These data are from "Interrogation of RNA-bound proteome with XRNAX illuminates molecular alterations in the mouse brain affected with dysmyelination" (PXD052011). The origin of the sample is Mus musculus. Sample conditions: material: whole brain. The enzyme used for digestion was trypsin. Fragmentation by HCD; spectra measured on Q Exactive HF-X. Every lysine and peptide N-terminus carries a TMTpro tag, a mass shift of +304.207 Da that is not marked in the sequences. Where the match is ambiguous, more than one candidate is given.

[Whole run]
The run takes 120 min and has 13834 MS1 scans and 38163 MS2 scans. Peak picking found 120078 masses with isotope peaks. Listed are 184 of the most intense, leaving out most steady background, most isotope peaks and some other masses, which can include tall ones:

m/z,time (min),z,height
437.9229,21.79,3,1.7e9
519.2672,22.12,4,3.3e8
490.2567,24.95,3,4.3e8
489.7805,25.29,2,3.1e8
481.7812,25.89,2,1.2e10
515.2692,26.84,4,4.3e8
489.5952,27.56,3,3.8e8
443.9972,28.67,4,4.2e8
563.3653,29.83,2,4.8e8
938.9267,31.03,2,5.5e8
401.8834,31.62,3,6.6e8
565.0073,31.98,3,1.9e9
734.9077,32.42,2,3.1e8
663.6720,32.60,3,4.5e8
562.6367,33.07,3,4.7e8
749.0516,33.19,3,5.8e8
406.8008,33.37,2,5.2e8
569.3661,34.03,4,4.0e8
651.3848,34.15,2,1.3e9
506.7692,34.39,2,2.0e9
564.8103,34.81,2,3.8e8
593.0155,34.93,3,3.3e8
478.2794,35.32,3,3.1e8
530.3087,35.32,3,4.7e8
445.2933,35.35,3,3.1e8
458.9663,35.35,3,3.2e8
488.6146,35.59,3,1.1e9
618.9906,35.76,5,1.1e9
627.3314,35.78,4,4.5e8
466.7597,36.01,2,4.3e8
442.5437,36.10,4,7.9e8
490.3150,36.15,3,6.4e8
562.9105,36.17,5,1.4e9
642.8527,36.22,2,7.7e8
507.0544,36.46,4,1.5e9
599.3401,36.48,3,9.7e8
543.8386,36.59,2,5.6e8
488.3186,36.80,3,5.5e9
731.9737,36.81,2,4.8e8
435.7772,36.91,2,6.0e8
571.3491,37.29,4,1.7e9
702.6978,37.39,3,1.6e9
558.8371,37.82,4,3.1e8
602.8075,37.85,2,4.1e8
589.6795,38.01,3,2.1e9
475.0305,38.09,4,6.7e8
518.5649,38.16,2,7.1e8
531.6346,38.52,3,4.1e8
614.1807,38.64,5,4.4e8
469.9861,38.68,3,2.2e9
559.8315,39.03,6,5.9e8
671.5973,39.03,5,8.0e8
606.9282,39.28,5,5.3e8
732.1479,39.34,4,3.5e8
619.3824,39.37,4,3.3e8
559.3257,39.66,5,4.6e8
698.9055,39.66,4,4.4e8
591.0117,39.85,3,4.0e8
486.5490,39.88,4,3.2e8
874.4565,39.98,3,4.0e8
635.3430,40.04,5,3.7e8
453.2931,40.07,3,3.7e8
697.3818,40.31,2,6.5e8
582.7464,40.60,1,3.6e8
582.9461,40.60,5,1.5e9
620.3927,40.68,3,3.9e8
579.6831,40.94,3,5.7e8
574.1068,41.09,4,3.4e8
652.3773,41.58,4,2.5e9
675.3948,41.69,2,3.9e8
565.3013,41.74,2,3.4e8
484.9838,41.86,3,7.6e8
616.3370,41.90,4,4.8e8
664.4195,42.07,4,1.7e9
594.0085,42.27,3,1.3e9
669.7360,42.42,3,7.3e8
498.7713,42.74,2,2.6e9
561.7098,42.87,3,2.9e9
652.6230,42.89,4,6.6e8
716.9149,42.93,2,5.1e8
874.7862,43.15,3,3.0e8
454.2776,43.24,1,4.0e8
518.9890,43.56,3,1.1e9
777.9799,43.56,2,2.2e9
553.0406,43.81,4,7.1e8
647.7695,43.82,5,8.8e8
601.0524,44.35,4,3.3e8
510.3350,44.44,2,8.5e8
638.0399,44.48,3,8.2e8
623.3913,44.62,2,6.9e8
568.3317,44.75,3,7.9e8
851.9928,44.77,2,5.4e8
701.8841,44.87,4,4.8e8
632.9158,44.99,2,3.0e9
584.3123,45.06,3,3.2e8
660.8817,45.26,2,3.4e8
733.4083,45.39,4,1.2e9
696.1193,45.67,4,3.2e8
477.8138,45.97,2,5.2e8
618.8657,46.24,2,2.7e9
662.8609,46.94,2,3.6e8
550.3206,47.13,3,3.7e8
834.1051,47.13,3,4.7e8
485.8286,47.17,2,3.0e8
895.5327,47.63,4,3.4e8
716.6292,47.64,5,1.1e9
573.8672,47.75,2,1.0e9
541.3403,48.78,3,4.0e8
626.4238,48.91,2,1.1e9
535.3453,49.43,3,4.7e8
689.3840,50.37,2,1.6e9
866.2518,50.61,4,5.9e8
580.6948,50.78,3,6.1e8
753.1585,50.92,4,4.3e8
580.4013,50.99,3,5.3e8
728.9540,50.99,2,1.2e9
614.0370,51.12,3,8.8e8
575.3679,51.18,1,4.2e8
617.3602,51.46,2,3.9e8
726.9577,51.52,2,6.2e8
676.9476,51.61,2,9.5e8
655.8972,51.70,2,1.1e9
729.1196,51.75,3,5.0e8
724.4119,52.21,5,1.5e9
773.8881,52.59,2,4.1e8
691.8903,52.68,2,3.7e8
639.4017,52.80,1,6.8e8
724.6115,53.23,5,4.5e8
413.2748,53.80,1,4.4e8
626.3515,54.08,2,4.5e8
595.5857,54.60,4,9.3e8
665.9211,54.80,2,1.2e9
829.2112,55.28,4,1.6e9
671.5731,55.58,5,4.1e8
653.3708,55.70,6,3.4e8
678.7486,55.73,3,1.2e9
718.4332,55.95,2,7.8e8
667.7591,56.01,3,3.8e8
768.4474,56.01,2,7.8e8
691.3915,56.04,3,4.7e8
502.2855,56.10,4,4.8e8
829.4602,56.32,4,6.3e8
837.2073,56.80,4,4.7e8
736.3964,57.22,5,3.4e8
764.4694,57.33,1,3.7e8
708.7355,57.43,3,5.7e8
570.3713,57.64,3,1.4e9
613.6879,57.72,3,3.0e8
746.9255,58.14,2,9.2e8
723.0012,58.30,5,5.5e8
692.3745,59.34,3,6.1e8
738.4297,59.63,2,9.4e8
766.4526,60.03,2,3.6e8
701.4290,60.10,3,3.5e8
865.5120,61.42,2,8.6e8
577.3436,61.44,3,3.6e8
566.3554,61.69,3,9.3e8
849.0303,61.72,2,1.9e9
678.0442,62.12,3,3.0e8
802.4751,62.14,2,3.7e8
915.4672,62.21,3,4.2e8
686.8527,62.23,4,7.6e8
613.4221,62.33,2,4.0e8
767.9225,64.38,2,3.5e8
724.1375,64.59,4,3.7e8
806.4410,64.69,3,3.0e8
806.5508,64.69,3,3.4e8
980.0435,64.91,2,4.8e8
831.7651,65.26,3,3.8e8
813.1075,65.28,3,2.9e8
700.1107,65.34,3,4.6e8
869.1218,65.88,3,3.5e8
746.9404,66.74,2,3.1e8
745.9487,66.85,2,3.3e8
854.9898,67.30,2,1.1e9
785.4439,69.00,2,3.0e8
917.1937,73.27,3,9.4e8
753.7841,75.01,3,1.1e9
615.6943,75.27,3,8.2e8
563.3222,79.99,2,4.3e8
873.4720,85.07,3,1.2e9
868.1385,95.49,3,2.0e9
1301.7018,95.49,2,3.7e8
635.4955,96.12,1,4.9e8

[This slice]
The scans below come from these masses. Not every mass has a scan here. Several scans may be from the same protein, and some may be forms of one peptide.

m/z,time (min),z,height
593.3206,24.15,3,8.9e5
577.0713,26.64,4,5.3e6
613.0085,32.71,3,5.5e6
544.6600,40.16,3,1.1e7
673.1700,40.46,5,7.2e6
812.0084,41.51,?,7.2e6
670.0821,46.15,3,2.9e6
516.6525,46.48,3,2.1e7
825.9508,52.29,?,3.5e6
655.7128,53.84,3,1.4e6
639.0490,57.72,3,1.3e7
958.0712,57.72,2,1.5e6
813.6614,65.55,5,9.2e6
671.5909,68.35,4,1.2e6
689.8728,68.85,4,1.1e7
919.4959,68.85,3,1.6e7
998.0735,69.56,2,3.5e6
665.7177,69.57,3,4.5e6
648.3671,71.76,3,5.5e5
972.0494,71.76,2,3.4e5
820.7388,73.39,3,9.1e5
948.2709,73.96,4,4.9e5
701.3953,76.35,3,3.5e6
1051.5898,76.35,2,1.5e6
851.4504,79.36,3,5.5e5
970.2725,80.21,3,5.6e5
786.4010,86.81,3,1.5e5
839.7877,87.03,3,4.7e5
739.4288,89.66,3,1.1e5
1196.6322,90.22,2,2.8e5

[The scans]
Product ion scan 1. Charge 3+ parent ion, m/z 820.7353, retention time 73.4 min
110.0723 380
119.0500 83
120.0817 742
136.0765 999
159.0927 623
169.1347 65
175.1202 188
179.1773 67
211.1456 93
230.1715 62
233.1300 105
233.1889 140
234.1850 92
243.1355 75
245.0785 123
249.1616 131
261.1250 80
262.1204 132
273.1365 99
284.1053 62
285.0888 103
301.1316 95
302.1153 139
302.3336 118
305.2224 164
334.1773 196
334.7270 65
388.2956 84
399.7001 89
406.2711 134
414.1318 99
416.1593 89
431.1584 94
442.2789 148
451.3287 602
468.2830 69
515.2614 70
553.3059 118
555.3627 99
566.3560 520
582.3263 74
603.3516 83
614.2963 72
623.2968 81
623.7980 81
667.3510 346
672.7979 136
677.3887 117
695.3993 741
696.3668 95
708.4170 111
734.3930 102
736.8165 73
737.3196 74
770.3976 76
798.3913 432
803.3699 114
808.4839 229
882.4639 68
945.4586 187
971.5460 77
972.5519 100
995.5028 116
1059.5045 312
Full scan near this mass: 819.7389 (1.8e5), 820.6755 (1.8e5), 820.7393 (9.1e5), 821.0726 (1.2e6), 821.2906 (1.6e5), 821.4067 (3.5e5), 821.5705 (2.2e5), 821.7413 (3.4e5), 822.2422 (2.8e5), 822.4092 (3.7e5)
Ranked matches:
* TM(+15.99)NMFNWDEYIEDK (99%)
Peak labels: 120.0817 is immonium F; 136.0765 is immonium Y; 159.0927 is immonium W; 243.1355 is int. IE; 245.0785 is int. DE; 262.1204 is int. FN; 273.1365 is int. NW-CO; 301.1316 is int. NW; 302.1153 is int. WD; 406.2711 is b1; 416.1593 is int. NWD; 431.1584 is int. WDE; 451.3287 is y1; 553.3059 is b2; 566.3560 is y2; 603.3516 is b3-CH4SO; 667.3510 is b3; 677.3887 is y3-H2O; 695.3993 is y3; 734.3930 is b4-CH4SO; 770.3976 is a4; 798.3913 is b4; 808.4839 is y4; 945.4586 is b5; 971.5460 is y5; 995.5028 is b6-CH4SO; 1059.5045 is b6

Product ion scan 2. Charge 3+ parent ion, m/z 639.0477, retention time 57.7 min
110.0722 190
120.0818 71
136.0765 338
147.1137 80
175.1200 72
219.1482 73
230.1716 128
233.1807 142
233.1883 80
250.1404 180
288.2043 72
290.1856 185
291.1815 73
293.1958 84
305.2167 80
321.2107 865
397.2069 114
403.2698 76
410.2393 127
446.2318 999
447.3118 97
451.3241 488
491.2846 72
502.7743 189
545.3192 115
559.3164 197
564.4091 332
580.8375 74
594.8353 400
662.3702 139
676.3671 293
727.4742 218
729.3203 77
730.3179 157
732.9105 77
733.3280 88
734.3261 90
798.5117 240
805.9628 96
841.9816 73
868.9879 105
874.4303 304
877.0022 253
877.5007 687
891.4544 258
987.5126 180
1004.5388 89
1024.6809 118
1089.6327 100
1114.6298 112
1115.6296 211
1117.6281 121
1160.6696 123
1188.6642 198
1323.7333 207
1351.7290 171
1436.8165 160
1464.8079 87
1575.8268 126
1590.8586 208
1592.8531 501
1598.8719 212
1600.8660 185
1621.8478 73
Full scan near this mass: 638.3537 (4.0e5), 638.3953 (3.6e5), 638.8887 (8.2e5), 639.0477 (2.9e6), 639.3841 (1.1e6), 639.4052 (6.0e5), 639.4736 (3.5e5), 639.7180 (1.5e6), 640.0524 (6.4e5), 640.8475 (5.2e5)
Ranked matches:
* GEREDLIAYLK (99%)
Peak labels: 136.0765 is immonium Y; 305.2167 is whole tag; 446.2318 is b5++; 451.3241 is y1; 491.2846 is b2; 502.7743 is b6++; 559.3164 is b7++; 564.4091 is y2; 594.8353 is b8++; 676.3671 is b9++; 727.4742 is y3; 732.9105 is b10++; 798.5117 is y4; 874.4303 is b5-NH3; 891.4544 is b5; 987.5126 is b6-NH3; 1004.5388 is b6; 1024.6809 is y6; 1089.6327 is a7; 1117.6281 is b7; 1160.6696 is a8; 1188.6642 is b8; 1323.7333 is a9; 1351.7290 is b9; 1436.8165 is a10; 1464.8079 is b10

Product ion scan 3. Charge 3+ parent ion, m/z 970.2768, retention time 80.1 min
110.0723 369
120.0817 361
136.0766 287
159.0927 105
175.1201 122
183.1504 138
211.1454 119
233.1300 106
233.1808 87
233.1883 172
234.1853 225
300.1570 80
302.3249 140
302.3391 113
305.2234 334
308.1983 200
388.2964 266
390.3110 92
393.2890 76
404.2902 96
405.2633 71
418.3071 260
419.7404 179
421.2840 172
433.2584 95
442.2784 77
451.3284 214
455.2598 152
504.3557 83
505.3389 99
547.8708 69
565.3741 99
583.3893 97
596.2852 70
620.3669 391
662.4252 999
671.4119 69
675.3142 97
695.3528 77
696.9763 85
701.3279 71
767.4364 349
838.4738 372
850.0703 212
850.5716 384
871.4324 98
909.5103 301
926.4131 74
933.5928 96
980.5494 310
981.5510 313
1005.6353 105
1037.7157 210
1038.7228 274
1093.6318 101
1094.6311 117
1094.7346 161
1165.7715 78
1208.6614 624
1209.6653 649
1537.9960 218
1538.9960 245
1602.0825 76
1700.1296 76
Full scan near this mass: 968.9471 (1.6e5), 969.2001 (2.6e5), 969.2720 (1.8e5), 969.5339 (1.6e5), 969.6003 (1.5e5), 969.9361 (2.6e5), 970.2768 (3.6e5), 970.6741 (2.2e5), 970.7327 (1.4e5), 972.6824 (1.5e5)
Ranked matches:
* LSDFAAALDPPLLIAKPNK via the M+2 peak (99%)
Peak labels: 120.0817 is immonium F; 183.1504 is int. PL-CO; 211.1454 is int. PL; 300.1570 is int. ALD; 390.3110 is a1; 418.3071 is b1; 421.2840 is int. PPLL; 451.3284 is y1; 504.3557 is int. AK; 505.3389 is b2; 547.8708 is y4++; 565.3741 is y2; 583.3893 is y5++; 620.3669 is b3; 662.4252 is y3; 767.4364 is b4; 838.4738 is b5; 850.0703 is y10++; 850.5716 is y10++ 13C; 909.5103 is b6; 980.5494 is b7; 981.5510 is b7 13C; 1093.6318 is b8; 1094.6311 is b8 13C; 1094.7346 is y4; 1165.7715 is y5; 1208.6614 is b9; 1209.6653 is b9 13C; 1602.0825 is y9

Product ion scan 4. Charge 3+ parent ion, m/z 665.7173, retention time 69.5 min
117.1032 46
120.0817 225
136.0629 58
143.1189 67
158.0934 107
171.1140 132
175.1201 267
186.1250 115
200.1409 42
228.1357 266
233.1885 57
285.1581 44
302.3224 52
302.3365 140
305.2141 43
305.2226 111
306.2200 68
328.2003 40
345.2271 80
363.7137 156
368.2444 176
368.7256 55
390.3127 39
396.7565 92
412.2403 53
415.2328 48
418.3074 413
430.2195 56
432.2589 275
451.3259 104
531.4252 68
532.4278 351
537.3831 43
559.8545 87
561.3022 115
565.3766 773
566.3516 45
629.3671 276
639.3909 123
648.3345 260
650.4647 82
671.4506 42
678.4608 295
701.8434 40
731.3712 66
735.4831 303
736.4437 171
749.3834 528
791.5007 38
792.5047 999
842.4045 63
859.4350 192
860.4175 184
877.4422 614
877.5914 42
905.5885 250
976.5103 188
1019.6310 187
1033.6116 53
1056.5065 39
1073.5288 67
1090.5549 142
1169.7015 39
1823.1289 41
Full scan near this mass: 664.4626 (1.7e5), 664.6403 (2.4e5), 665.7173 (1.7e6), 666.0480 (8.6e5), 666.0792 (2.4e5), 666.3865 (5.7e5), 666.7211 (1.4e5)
Ranked matches:
* LFIGGLNVQTSESGLR (99%)
Peak labels: 120.0817 is immonium F; 143.1189 is int. IG-CO; 158.0934 is y1-NH3; 171.1140 is int. IG; 175.1201 is y1; 200.1409 is int. LN-CO; 228.1357 is int. LN; 285.1581 is int. GLN; 305.2141 is whole tag; 328.2003 is y3-NH3; 345.2271 is y3; 415.2328 is y4-NH3; 430.2195 is y8-H2O++; 432.2589 is y4; 561.3022 is y5; 648.3345 is y6; 650.4647 is a3; 678.4608 is b3; 731.3712 is y7-H2O; 735.4831 is b4; 749.3834 is y7; 792.5047 is b5; 859.4350 is y8-H2O; 860.4175 is y8-NH3; 877.4422 is y8; 877.5914 is a6; 905.5885 is b6; 976.5103 is y9; 1019.6310 is b7; 1073.5288 is y10-NH3; 1090.5549 is y10

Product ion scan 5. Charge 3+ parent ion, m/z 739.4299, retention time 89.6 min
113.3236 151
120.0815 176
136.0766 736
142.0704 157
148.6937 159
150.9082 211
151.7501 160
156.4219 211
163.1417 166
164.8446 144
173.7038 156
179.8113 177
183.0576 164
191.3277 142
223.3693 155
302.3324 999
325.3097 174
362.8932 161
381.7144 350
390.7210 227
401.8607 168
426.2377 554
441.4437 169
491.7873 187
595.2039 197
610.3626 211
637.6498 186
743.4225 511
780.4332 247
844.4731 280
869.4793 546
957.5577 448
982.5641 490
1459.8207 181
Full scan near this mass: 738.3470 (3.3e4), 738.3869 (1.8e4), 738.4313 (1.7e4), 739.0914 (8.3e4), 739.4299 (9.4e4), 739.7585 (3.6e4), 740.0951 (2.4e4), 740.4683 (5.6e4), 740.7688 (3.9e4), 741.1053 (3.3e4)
Ranked matches:
* FSATSALYILTPFNPLR via the M+1 peak (45%)
* FSATSALYILTPFNPIR via the M+1 peak (45%)
Peak labels under the best match: 120.0815 is immonium F; 136.0766 is immonium Y; 610.3626 is b3; 743.4225 is y6; 780.4332 is b5-H2O; 844.4731 is y7; 869.4793 is b6; 957.5577 is y8; 982.5641 is b7

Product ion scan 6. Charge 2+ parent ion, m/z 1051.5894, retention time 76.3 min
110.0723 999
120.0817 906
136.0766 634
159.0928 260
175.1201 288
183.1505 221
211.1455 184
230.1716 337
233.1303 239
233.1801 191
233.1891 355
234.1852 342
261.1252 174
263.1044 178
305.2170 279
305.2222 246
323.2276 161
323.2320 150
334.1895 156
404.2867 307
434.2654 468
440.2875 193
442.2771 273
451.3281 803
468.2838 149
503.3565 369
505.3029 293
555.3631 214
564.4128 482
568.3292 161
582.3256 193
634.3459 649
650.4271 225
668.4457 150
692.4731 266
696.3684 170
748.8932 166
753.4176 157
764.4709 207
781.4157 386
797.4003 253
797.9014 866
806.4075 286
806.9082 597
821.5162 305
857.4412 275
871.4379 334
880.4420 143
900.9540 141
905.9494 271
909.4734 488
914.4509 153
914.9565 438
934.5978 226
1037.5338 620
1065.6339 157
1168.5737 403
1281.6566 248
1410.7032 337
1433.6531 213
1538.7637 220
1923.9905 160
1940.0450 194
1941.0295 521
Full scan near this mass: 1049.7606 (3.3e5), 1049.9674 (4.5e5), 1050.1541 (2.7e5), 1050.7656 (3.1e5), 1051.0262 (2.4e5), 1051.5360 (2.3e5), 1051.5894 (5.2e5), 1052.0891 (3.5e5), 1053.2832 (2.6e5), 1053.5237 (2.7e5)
Ranked matches:
* EAEFQQMLEQLK (99%)
Peak labels: 120.0817 is immonium F; 305.2170 is whole tag; 434.2654 is b1; 451.3281 is y1; 505.3029 is b2; 564.4128 is y2; 634.3459 is b3; 692.4731 is y3; 753.4176 is a4; 781.4157 is b4; 821.5162 is y4; 909.4734 is b5; 934.5978 is y5; 1037.5338 is b6; 1065.6339 is y6; 1168.5737 is b7; 1281.6566 is b8; 1410.7032 is b9; 1538.7637 is b10

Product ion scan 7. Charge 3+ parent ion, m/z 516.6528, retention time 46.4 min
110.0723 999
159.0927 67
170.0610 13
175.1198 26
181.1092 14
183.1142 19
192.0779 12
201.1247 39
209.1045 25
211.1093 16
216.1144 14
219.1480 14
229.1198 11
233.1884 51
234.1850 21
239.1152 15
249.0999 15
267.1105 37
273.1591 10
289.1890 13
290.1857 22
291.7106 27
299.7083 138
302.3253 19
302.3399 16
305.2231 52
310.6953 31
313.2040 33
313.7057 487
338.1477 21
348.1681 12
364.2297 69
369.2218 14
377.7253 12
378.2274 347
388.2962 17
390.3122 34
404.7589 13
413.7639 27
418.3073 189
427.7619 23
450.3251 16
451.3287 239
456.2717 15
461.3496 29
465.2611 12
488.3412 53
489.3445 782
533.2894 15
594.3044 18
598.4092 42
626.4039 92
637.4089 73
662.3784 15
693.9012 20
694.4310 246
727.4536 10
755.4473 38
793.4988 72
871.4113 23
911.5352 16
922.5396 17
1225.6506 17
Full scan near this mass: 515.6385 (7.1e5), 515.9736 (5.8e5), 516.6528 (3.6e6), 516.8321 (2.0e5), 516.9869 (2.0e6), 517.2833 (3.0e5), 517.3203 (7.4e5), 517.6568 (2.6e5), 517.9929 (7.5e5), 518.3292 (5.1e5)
Ranked matches:
* LAHEVGWK (99%)
Peak labels: 110.0723 is immonium H; 159.0927 is immonium W; 181.1092 is int. AH-CO; 201.1247 is int. EV-CO; 209.1045 is int. AH; 211.1093 is int. EV-H2O; 229.1198 is int. EV; 239.1152 is int. HE-CO; 249.0999 is int. HE-H2O; 267.1105 is int. HE; 310.6953 is y2-NH3++; 313.7057 is b3++; 338.1477 is int. AHE; 369.2218 is b4-H2O++; 378.2274 is b4++; 390.3122 is a1; 418.3073 is b1; 427.7619 is b5++; 451.3287 is y1; 456.2717 is b6++; 461.3496 is a2; 489.3445 is b2; 598.4092 is a3; 626.4039 is b3; 637.4089 is y2; 694.4310 is y3; 727.4536 is a4; 755.4473 is b4; 793.4988 is y4; 911.5352 is b6; 922.5396 is y5

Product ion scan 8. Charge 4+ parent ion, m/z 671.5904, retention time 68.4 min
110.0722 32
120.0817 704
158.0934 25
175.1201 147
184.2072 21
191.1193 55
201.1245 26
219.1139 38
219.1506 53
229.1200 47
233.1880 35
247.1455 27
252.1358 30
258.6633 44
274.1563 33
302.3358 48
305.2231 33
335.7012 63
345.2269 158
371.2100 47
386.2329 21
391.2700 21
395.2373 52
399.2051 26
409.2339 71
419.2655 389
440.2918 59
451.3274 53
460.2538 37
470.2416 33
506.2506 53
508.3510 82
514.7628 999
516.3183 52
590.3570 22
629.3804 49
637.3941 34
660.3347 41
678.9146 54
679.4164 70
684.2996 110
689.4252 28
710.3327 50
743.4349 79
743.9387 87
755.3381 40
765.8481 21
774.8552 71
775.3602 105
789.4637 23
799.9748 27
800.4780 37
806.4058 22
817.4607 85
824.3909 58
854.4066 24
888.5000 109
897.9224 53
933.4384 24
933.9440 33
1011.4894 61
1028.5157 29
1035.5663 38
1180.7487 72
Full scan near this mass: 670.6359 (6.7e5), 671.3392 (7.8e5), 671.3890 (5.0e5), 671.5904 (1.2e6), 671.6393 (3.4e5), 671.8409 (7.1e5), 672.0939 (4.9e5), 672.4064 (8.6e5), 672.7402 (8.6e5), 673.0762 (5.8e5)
Ranked matches: no confident match

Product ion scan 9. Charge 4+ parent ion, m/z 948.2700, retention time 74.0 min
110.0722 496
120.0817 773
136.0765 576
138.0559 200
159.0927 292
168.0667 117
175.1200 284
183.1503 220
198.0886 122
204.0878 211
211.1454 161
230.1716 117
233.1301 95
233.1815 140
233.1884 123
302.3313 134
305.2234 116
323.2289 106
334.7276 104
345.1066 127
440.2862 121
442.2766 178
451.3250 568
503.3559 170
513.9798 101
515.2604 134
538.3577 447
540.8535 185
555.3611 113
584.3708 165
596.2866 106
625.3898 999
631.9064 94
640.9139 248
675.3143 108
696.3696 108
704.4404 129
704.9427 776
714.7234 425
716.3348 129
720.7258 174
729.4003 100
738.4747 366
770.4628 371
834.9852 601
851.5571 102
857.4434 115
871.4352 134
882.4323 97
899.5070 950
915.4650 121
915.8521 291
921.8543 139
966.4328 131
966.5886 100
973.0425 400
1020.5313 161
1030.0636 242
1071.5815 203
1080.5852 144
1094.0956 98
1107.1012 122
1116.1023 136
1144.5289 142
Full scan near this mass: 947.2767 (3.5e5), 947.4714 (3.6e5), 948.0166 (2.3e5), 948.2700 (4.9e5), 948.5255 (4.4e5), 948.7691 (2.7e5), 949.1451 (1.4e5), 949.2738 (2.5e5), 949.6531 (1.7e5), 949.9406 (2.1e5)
Ranked matches:
* KETISLQMEEFNTAIYSNDDLLSSK via the M+1 peak (95%)
Peak labels: 120.0817 is immonium F; 136.0765 is immonium Y; 345.1066 is int. NDD; 451.3250 is y1; 538.3577 is y2; 540.8535 is b4++; 584.3708 is b5++; 625.3898 is y3; 631.9064 is b6-H2O++; 640.9139 is b6++; 704.9427 is b7++; 738.4747 is y4; 770.4628 is b8++; 834.9852 is b9++; 851.5571 is y5; 899.5070 is b10++; 966.5886 is y6; 973.0425 is b11++; 1030.0636 is b12++; 1071.5815 is b13-H2O++; 1080.5852 is b13++; 1107.1012 is b14-H2O++; 1116.1023 is b14++

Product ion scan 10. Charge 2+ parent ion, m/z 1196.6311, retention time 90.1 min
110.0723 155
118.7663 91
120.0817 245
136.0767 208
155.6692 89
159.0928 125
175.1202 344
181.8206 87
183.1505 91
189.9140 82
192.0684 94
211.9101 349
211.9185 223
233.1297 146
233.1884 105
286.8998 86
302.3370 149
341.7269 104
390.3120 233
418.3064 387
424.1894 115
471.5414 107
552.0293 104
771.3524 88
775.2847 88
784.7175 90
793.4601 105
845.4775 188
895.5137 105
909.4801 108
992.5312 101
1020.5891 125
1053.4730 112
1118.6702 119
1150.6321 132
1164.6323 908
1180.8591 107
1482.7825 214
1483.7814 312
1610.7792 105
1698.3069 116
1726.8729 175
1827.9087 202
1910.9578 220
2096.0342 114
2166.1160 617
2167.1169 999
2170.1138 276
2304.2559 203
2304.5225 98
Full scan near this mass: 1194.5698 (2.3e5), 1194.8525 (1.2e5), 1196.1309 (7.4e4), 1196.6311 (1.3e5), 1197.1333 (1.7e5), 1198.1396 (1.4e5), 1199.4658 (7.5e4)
Ranked matches:
* LM(+15.99)TQDFWEN(+0.98)LYQLTLR (35%)
Peak labels: 120.0817 is immonium F; 136.0767 is immonium Y; 159.0928 is immonium W; 175.1202 is y1; 390.3120 is a1; 418.3064 is b1; 793.4601 is y6; 845.4775 is b5-CH4SO; 909.4801 is b5; 1150.6321 is y9; 1164.6323 is prec-CH4SO++; 1483.7814 is y11; 1726.8729 is y13; 1827.9087 is y14; 1910.9578 is y15-CH4SO

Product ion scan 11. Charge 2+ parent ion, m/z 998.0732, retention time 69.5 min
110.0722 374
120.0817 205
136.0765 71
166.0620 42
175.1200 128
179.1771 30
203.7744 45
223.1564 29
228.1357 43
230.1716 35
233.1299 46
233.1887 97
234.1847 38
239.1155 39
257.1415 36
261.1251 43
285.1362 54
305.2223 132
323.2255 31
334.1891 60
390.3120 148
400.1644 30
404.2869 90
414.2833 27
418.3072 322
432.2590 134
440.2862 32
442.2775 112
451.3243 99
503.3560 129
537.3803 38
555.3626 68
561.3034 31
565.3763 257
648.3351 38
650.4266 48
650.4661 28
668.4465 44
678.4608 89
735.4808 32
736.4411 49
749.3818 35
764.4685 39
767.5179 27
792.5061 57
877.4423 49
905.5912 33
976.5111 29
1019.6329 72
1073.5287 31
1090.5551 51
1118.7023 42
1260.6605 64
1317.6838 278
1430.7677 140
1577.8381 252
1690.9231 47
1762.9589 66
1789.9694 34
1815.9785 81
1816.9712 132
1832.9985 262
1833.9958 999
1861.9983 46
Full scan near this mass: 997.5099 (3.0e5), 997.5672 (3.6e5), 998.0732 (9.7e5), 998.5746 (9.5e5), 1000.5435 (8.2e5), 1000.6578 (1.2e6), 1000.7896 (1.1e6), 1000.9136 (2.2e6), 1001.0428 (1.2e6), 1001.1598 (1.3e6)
Same neutral mass as scan 4, in a different charge state and at about the same time. Recurring here: that scan's y1, y4, y5, y6, y7, y8, y9 and y10.
Ranked matches:
* LFIGGLNVQTSESGLR (99%)
Peak labels: 120.0817 is immonium F; 175.1200 is y1; 228.1357 is int. IGG; 432.2590 is y4; 537.3803 is a2; 561.3034 is y5; 565.3763 is b2; 648.3351 is y6; 650.4661 is a3; 678.4608 is b3; 735.4808 is b4; 749.3818 is y7; 792.5061 is b5; 877.4423 is y8; 905.5912 is b6; 976.5111 is y9; 1019.6329 is b7; 1073.5287 is y10-NH3; 1090.5551 is y10; 1118.7023 is b8; 1260.6605 is y12; 1317.6838 is y13; 1430.7677 is y14; 1577.8381 is y15

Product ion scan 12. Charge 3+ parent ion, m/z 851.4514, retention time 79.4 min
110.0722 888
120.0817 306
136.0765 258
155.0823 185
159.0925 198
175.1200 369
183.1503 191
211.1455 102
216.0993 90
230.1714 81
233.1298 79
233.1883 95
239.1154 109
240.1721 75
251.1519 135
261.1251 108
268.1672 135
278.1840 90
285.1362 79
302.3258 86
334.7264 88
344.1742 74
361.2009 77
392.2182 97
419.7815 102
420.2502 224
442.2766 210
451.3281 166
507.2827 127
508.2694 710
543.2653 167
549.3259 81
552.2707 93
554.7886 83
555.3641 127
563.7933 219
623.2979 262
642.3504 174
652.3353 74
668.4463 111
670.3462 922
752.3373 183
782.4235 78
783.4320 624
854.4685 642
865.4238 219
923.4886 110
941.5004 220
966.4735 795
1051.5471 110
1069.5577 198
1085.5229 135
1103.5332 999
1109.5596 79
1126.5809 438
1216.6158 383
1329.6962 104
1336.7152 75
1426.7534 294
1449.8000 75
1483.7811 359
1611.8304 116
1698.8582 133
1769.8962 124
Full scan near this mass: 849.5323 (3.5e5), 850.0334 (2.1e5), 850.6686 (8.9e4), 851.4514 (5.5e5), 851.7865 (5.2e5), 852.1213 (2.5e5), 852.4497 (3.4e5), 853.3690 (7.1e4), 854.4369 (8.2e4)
Ranked matches:
* DSYIASQGPLLHTIEDFWR (99%)
Peak labels: 110.0722 is immonium H; 120.0817 is immonium F; 136.0765 is immonium Y; 155.0823 is int. GP; 159.0925 is immonium W; 175.1200 is y1; 183.1503 is int. PL-CO; 211.1455 is int. PL; 216.0993 is int. SQ; 239.1154 is int. HT; 251.1519 is int. LH; 268.1672 is int. GPL; 344.1742 is y2-NH3; 361.2009 is y2; 420.2502 is b1; 507.2827 is b2; 508.2694 is y3; 543.2653 is y8-H2O++; 552.2707 is y8++; 623.2979 is y4; 642.3504 is a3; 652.3353 is b3-H2O; 670.3462 is b3; 752.3373 is y5; 783.4320 is b4; 854.4685 is b5; 865.4238 is y6; 923.4886 is b6-H2O; 941.5004 is b6; 966.4735 is y7; 1051.5471 is b7-H2O; 1069.5577 is b7; 1085.5229 is y8-H2O; 1103.5332 is y8; 1109.5596 is b8-NH3; 1126.5809 is b8; 1216.6158 is y9; 1329.6962 is y10; 1336.7152 is b10; 1426.7534 is y11; 1449.8000 is b11; 1483.7811 is y12; 1611.8304 is y13; 1698.8582 is y14; 1769.8962 is y15

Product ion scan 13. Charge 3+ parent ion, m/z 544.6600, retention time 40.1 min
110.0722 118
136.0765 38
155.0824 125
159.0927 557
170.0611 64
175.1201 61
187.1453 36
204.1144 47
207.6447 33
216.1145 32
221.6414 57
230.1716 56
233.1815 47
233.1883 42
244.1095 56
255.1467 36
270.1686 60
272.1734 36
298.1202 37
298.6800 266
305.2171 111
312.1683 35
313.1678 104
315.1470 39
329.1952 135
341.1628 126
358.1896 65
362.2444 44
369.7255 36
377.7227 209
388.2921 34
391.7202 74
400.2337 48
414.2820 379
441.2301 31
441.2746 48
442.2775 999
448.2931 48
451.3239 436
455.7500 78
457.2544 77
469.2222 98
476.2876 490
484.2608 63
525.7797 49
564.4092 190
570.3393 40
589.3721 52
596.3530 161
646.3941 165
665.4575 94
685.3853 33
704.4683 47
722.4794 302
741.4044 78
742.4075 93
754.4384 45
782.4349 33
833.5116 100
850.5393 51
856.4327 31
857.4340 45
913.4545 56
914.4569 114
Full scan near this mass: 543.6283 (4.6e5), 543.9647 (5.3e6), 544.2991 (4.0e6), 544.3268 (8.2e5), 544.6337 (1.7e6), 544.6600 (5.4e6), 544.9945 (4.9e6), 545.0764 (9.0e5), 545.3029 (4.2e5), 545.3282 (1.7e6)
Ranked matches:
* HPGWQGTLK (99%)
Peak labels: 110.0722 is immonium H; 155.0824 is int. PG; 159.0927 is immonium W; 216.1145 is int. GW-CO; 221.6414 is b1++; 244.1095 is int. GW; 270.1686 is b2++; 298.6800 is b3++; 305.2171 is whole tag; 315.1470 is int. WQ; 341.1628 is int. PGW; 391.7202 is b4++; 414.2820 is a1; 442.2775 is b1; 451.3239 is y1; 455.7500 is b5++; 469.2222 is int. PGWQ; 484.2608 is b6++; 525.7797 is b7-H2O++; 564.4092 is y2; 596.3530 is b3; 665.4575 is y3; 704.4683 is y4-H2O; 722.4794 is y4; 754.4384 is a4; 782.4349 is b4; 833.5116 is y5-NH3; 850.5393 is y5

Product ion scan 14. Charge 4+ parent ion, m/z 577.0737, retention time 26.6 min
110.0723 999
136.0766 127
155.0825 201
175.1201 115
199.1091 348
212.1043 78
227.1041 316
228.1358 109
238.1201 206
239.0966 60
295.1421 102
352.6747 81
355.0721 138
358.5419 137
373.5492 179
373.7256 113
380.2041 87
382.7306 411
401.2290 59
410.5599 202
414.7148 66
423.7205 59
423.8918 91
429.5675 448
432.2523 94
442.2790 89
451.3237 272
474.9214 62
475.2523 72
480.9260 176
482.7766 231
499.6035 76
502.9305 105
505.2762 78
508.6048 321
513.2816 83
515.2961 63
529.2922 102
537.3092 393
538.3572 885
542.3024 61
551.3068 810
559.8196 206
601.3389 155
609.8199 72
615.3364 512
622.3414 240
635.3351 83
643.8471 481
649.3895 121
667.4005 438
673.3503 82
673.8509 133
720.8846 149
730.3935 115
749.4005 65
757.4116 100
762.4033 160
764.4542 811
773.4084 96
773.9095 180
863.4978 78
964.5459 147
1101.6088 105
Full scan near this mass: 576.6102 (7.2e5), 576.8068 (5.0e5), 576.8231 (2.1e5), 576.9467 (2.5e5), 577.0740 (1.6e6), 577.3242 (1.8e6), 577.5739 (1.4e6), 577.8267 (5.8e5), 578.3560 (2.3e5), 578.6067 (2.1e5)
Ranked matches:
* RVSSETHQGPGTPESK (99%)
Peak labels: 110.0723 is immonium H; 155.0825 is int. GP; 199.1091 is int. TP; 212.1043 is int. GPG; 227.1041 is int. PE; 373.7256 is y4-H2O++; 382.7306 is y4++; 410.5599 is b8+++; 429.5675 is b9+++; 432.2523 is b5++; 451.3237 is y1; 480.9260 is b11+++; 482.7766 is b6++; 538.3572 is y2; 542.3024 is b7-H2O++; 551.3068 is b7++; 615.3364 is b8++; 635.3351 is b9-NH3++; 643.8471 is b9++; 649.3895 is y3-H2O; 667.4005 is y3; 720.8846 is b11++; 762.4033 is b12-H2O++; 764.4542 is y4; 863.4978 is b5; 964.5459 is b6; 1101.6088 is b7

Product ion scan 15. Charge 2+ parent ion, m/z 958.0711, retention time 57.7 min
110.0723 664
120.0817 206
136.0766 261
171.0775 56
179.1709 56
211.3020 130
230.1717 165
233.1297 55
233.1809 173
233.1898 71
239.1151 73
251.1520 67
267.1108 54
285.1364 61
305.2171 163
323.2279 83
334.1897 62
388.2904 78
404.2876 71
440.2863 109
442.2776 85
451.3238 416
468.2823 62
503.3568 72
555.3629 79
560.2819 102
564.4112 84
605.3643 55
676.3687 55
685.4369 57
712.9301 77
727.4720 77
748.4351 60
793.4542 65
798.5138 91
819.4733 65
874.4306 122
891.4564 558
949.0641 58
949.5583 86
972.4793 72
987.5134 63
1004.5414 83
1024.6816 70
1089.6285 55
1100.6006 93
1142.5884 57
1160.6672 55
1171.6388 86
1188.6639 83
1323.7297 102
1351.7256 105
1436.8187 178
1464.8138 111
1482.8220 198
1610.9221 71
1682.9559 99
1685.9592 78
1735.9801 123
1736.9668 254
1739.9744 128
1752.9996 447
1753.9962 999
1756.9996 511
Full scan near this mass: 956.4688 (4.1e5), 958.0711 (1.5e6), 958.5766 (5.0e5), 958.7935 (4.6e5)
Same neutral mass as scan 2, at another charge and at about the same time. Recurring here: scan 2's b9, b9++, b10, y1, y2, y3, y4 and y6.
Ranked matches:
* GEREDLIAYLK (99%)
Peak labels: 136.0766 is immonium Y; 305.2171 is whole tag; 451.3238 is y1; 564.4112 is y2; 676.3687 is b9++; 712.9301 is y9++; 727.4720 is y3; 798.5138 is y4; 874.4306 is b5-NH3; 891.4564 is b5; 949.0641 is prec-H2O++; 949.5583 is prec-NH3++; 987.5134 is b6-NH3; 1004.5414 is b6; 1024.6816 is y6; 1100.6006 is b7-NH3; 1160.6672 is a8; 1171.6388 is b8-NH3; 1188.6639 is b8; 1323.7297 is a9; 1351.7256 is b9; 1436.8187 is a10; 1464.8138 is b10

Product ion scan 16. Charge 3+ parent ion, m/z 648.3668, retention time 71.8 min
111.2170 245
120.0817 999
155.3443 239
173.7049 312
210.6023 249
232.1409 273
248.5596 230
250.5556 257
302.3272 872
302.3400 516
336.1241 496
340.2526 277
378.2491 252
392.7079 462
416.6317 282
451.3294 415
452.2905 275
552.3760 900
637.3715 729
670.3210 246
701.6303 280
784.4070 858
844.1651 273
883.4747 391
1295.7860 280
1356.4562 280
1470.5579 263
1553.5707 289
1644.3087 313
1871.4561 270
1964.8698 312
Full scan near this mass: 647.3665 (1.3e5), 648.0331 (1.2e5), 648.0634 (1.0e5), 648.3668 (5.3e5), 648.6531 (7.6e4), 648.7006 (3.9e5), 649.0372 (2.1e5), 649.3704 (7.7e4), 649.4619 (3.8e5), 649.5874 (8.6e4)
Ranked matches:
* FQGM(+15.99)VFDFVTK (99%)
Peak labels: 120.0817 is immonium F; 451.3294 is y1; 452.2905 is b1; 552.3760 is y2; 637.3715 is b3; 784.4070 is b4; 883.4747 is b5

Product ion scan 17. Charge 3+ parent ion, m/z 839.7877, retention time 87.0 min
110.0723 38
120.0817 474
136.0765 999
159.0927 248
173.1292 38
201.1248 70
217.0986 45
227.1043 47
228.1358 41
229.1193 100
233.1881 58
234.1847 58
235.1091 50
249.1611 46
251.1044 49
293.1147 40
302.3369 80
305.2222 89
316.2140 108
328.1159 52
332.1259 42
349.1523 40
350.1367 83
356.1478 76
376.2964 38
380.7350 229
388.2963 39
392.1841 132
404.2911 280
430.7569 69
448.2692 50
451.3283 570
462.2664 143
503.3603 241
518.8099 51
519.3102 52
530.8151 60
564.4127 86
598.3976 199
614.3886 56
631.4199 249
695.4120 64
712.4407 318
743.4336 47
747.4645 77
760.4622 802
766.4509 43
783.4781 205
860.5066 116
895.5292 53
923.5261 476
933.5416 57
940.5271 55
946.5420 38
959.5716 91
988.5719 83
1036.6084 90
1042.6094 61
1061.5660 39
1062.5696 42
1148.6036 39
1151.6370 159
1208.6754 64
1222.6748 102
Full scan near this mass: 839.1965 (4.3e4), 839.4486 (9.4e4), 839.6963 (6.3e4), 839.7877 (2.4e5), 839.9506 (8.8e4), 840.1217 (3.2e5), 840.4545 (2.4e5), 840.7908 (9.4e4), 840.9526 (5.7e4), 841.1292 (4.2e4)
Ranked matches:
* VVQEYIDAFSDYANFK (99%)
Peak labels: 120.0817 is immonium F; 136.0765 is immonium Y; 201.1248 is int. ID-CO; 217.0986 is int. FS-H2O; 228.1358 is int. VQ; 229.1193 is int. ID; 235.1091 is int. FS; 293.1147 is int. EY; 332.1259 is int. FSD-H2O; 349.1523 is int. YAN; 350.1367 is int. FSD; 376.2964 is a1; 392.1841 is int. YID; 404.2911 is b1; 451.3283 is y1; 503.3603 is b2; 598.3976 is y2; 614.3886 is b3-NH3; 631.4199 is b3; 695.4120 is y3-NH3; 712.4407 is y3; 743.4336 is b4-NH3; 760.4622 is b4; 766.4509 is y4-NH3; 783.4781 is y4; 895.5292 is a5; 923.5261 is b5; 946.5420 is y5; 1036.6084 is b6; 1061.5660 is y6; 1062.5696 is y6 13C; 1148.6036 is y7; 1151.6370 is b7; 1222.6748 is b8

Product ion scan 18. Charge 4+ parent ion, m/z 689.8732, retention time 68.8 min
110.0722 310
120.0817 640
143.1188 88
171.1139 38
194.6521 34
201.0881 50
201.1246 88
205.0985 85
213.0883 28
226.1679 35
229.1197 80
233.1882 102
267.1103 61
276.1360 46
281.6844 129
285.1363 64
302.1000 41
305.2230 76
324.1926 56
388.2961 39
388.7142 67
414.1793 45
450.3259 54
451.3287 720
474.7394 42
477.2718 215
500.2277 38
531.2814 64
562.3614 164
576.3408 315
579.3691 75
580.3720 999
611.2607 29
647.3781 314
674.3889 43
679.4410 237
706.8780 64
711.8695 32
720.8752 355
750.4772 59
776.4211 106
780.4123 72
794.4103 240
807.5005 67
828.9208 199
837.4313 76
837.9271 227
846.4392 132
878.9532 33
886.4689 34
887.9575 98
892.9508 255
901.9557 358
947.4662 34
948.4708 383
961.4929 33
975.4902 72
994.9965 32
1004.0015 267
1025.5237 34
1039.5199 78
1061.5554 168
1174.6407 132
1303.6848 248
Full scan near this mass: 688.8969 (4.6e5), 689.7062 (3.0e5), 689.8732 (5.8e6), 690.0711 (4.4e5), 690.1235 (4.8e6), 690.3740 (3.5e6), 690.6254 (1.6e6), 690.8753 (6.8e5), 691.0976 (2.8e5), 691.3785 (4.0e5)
Ranked matches:
* GDVAEGDLIEHFSQFGAVEK (99%)
Peak labels: 110.0722 is immonium H; 120.0817 is immonium F; 143.1188 is int. VA-CO; 171.1139 is int. VA; 201.0881 is int. AE; 201.1246 is int. DL-CO; 205.0985 is int. FG; 226.1679 is y1++; 229.1197 is int. DL; 267.1103 is int. EH; 276.1360 is int. QF; 281.6844 is y2-H2O++; 285.1363 is int. HF; 302.1000 is int. EGD; 414.1793 is int. EHF; 451.3287 is y1; 477.2718 is b2; 500.2277 is int. HFSQ; 562.3614 is y2-H2O; 576.3408 is b3; 580.3720 is y2; 647.3781 is b4; 679.4410 is y3; 711.8695 is b11-H2O++; 720.8752 is b11++; 750.4772 is y4; 776.4211 is b5; 794.4103 is b12++; 807.5005 is y5; 828.9208 is b13-H2O++; 837.9271 is b13++; 892.9508 is b14-H2O++; 901.9557 is b14++; 948.4708 is b7; 975.4902 is b15++; 994.9965 is b16-H2O++; 1004.0015 is b16++; 1039.5199 is b17++; 1061.5554 is b8; 1174.6407 is b9; 1303.6848 is b10

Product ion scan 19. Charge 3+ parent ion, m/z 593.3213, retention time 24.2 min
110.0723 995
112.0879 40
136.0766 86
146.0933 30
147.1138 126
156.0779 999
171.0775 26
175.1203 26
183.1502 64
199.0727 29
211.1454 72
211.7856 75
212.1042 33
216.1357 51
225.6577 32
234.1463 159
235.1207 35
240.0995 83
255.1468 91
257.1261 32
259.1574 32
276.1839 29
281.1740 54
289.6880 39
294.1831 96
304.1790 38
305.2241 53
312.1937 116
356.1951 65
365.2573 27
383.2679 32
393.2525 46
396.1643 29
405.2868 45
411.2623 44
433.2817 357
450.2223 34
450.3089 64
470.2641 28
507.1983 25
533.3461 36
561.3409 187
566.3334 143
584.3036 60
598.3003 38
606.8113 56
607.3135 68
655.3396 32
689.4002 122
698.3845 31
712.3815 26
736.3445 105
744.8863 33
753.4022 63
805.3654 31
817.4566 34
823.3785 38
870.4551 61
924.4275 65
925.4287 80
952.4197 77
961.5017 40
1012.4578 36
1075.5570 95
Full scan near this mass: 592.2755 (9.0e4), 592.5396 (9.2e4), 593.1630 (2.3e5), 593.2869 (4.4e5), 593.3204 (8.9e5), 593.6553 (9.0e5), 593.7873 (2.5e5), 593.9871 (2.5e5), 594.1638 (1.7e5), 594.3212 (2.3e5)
Ranked matches:
* QQQQSGNHPITVH (99%)
Peak labels: 110.0723 is immonium H; 156.0779 is y1; 183.1502 is int. PI-CO; 211.1454 is int. PI; 235.1207 is int. HP; 255.1468 is y2; 257.1261 is int. QQ; 294.1831 is int. PIT-H2O; 312.1937 is int. PIT; 356.1951 is y3; 396.1643 is int. SGNH; 405.2868 is a1; 411.2623 is int. PITV; 433.2817 is b1; 533.3461 is a2; 561.3409 is b2; 566.3334 is y5; 598.3003 is b8-NH3++; 606.8113 is b8++; 607.3135 is b8++ 13C; 655.3396 is b9++; 689.4002 is b3; 753.4022 is b11-H2O++; 817.4566 is b4; 961.5017 is b6; 1075.5570 is b7

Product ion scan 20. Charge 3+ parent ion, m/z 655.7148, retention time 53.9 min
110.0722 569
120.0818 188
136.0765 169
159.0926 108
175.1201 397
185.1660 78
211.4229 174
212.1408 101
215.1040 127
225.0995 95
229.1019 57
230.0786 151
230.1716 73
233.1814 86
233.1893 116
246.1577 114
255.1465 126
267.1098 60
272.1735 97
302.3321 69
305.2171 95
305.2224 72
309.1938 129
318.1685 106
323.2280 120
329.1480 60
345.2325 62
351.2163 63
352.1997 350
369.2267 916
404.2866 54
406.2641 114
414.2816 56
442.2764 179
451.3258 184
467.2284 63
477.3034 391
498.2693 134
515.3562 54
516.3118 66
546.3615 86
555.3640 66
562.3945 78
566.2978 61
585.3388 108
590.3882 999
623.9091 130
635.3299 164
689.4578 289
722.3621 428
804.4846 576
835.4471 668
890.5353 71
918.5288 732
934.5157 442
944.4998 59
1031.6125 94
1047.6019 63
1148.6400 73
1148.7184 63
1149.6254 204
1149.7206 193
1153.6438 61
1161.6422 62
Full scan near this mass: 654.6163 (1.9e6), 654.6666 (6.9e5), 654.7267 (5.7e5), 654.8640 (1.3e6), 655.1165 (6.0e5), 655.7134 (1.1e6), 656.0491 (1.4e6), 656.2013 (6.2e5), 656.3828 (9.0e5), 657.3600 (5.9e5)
Ranked matches:
* TALVDNIVISHEPPR (99%)
Peak labels: 110.0722 is immonium H; 175.1201 is y1; 215.1040 is int. VD; 225.0995 is int. SH; 230.0786 is int. DN; 255.1465 is y2-NH3; 267.1098 is int. HE; 272.1735 is y2; 305.2171 is whole tag; 318.1685 is y5++; 329.1480 is int. VDN; 351.2163 is y3-H2O; 352.1997 is y3-NH3; 369.2267 is y3; 406.2641 is b1; 467.2284 is int. ISHE; 477.3034 is b2; 498.2693 is y4; 562.3945 is a3; 590.3882 is b3; 635.3299 is y5; 689.4578 is b4; 722.3621 is y6; 804.4846 is b5; 835.4471 is y7; 890.5353 is a6; 918.5288 is b6; 934.5157 is y8; 1031.6125 is b7; 1047.6019 is y9; 1161.6422 is y10

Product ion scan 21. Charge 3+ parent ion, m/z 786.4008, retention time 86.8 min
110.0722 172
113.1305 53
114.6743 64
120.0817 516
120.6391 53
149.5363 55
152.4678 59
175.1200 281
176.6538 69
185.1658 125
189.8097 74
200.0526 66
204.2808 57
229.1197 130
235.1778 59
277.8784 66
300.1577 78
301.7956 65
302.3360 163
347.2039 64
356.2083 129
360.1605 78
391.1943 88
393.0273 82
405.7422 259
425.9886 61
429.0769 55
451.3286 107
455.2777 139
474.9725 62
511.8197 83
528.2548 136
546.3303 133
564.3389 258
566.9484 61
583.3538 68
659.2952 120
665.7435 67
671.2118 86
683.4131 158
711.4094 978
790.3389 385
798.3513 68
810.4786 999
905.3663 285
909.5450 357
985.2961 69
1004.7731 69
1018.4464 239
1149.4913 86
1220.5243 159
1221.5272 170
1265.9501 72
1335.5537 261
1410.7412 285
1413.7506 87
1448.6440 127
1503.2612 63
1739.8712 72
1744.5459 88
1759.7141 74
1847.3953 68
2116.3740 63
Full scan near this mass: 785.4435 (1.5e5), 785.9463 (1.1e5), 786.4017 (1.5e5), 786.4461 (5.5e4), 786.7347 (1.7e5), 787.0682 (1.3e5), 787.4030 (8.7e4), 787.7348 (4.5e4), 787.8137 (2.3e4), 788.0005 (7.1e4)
Ranked matches:
* TGTFVVIDAMLDMMHSER (99%)
Peak labels: 110.0722 is immonium H; 120.0817 is immonium F; 175.1200 is y1; 229.1197 is int. ID; 300.1577 is int. IDA; 360.1605 is int. MLD; 391.1943 is y3; 528.2548 is y4; 546.3303 is b3-H2O; 564.3389 is b3; 659.2952 is y5; 683.4131 is a4; 711.4094 is b4; 790.3389 is y6; 810.4786 is b5; 905.3663 is y7; 909.5450 is b6; 1018.4464 is y8; 1149.4913 is y9; 1220.5243 is y10; 1221.5272 is y10 13C; 1335.5537 is y11; 1448.6440 is y12

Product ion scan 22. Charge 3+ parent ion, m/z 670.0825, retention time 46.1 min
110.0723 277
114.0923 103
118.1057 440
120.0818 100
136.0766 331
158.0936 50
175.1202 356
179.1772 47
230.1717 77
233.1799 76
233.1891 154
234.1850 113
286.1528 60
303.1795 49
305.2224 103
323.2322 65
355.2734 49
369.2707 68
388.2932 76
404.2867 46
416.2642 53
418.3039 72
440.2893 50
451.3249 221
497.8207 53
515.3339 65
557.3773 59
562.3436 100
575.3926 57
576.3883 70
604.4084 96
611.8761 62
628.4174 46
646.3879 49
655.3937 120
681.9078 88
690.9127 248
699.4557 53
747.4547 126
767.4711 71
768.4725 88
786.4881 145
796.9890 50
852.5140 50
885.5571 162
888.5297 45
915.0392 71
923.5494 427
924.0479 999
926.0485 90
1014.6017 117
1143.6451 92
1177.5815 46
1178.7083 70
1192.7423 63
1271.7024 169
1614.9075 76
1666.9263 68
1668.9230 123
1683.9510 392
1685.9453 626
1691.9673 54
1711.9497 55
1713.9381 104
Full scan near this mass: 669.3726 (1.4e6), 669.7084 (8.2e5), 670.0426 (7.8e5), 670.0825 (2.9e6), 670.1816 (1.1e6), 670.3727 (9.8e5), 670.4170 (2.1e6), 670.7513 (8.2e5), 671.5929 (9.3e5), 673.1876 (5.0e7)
Ranked matches:
* KQEEVSAIVIQR (99%)
Peak labels: 158.0936 is y1-NH3; 175.1202 is y1; 286.1528 is y2-NH3; 303.1795 is y2; 416.2642 is y3; 497.8207 is b3++; 515.3339 is y4; 562.3436 is b4++; 611.8761 is b5++; 628.4174 is y5; 646.3879 is b6-H2O++; 655.3937 is b6++; 681.9078 is b7-H2O++; 690.9127 is b7++; 699.4557 is y6; 747.4547 is b8++; 768.4725 is y7-H2O; 786.4881 is y7; 796.9890 is b9++; 885.5571 is y8; 1014.6017 is y9; 1143.6451 is y10; 1271.7024 is y11

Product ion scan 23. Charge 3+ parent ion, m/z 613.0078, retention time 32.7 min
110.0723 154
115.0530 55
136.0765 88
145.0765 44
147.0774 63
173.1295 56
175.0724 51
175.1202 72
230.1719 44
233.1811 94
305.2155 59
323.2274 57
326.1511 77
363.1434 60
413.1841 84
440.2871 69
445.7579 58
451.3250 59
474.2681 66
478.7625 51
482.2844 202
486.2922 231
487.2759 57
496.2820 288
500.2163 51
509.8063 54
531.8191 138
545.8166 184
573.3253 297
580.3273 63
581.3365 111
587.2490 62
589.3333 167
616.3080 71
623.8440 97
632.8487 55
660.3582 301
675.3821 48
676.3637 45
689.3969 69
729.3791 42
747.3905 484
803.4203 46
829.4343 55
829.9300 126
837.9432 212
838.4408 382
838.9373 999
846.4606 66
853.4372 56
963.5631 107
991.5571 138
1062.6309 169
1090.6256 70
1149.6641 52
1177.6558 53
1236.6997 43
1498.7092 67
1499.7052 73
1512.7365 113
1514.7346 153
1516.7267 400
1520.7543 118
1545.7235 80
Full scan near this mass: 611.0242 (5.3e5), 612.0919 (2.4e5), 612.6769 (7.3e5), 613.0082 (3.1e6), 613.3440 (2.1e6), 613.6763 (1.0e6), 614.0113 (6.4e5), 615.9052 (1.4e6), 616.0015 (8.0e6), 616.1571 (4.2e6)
Ranked matches:
* FGPNAISVSLSPMGR (90%)
Peak labels: 175.1202 is y1; 305.2155 is whole tag; 660.3582 is y6; 729.3791 is y7-H2O; 747.3905 is y7; 829.4343 is y8-NH3; 846.4606 is y8; 963.5631 is a7; 991.5571 is b7; 1062.6309 is a8; 1090.6256 is b8; 1149.6641 is a9; 1177.6558 is b9

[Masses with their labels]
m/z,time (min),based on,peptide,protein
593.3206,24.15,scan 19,QQQQSGNHPITVH,Ptpra
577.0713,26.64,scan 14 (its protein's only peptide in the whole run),RVSSETHQGPGTPESK,Numa1 (rests on one peptide)
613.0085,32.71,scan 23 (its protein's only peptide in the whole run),FGPNAISVSLSPMGR,Ambra1 (rests on one peptide)
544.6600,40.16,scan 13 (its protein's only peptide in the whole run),HPGWQGTLK,Cel (rests on one peptide)
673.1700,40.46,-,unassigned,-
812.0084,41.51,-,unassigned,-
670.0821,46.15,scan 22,KQEEVSAIVIQR,Scn2a
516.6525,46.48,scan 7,LAHEVGWK,Rpl13a
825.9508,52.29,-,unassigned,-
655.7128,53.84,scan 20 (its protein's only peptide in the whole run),TALVDNIVISHEPPR,Cfap251 (rests on one peptide)
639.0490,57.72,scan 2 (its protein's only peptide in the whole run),GEREDLIAYLK,"CYCS of Bos taurus, a contaminant (rests on one peptide)"
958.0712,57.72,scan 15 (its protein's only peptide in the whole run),GEREDLIAYLK,"CYCS of Bos taurus, a contaminant (rests on one peptide)"
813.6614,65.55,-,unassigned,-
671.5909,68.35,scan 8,unassigned,-
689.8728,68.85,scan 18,GDVAEGDLIEHFSQFGAVEK,Hnrnpa0
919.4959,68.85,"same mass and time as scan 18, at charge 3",GDVAEGDLIEHFSQFGAVEK,Hnrnpa0
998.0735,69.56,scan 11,LFIGGLNVQTSESGLR,Hnrnpa0
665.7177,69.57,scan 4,LFIGGLNVQTSESGLR,Hnrnpa0
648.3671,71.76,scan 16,FQGM(+15.99)VFDFVTK,Scn2a
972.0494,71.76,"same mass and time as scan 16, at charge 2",FQGM(+15.99)VFDFVTK,Scn2a
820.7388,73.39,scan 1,TM(+15.99)NMFNWDEYIEDK,Scn2a
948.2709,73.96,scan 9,KETISLQMEEFNTAIYSNDDLLSSK via the M+1 peak,Rtn4
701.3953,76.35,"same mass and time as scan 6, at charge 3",EAEFQQMLEQLK,Scn2a (or a close relative)
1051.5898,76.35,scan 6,EAEFQQMLEQLK,Scn2a (or a close relative)
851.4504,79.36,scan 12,DSYIASQGPLLHTIEDFWR,Ptpra
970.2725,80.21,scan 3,LSDFAAALDPPLLIAKPNK via the M+2 peak,Scn2a (or a close relative)
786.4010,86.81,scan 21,TGTFVVIDAMLDMMHSER,Ptpra
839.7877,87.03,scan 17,VVQEYIDAFSDYANFK,Ptpra
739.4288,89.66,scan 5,FSATSALYILTPFNPLR via the M+1 peak (I or L uncertain),Scn2a (or a close relative)
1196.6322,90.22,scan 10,LM(+15.99)TQDFWEN(+0.98)LYQLTLR (only a guess),"Scn2a (or a close relative), if the peptide is right"

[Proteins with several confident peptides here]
- Scans 1, 3, 5, 6, 16 and 22: 6 peptides of Sodium channel protein type 2 subunit alpha (Scn2a, B1AWN6). These scans cover residues 103-119, 310-323, 443-454, 1521-1531, 1819-1837 and 1904-1915 of its 2006 residues. 3 of the peptides could also come from a close relative. Scan 10 may belong here too.
- Scans 4, 11 and 18: 2 peptides of Heterogeneous nuclear ribonucleoprotein A0 (Hnrnpa0, Q9CX86). These scans cover residues 9-24 and 107-126 of its 305 residues.
- Scans 12, 17, 19 and 21: 4 peptides of Receptor-type tyrosine-protein phosphatase alpha (Ptpra, P18052). These scans cover residues 476-493, 628-646, 746-758 and 814-829 of its 829 residues.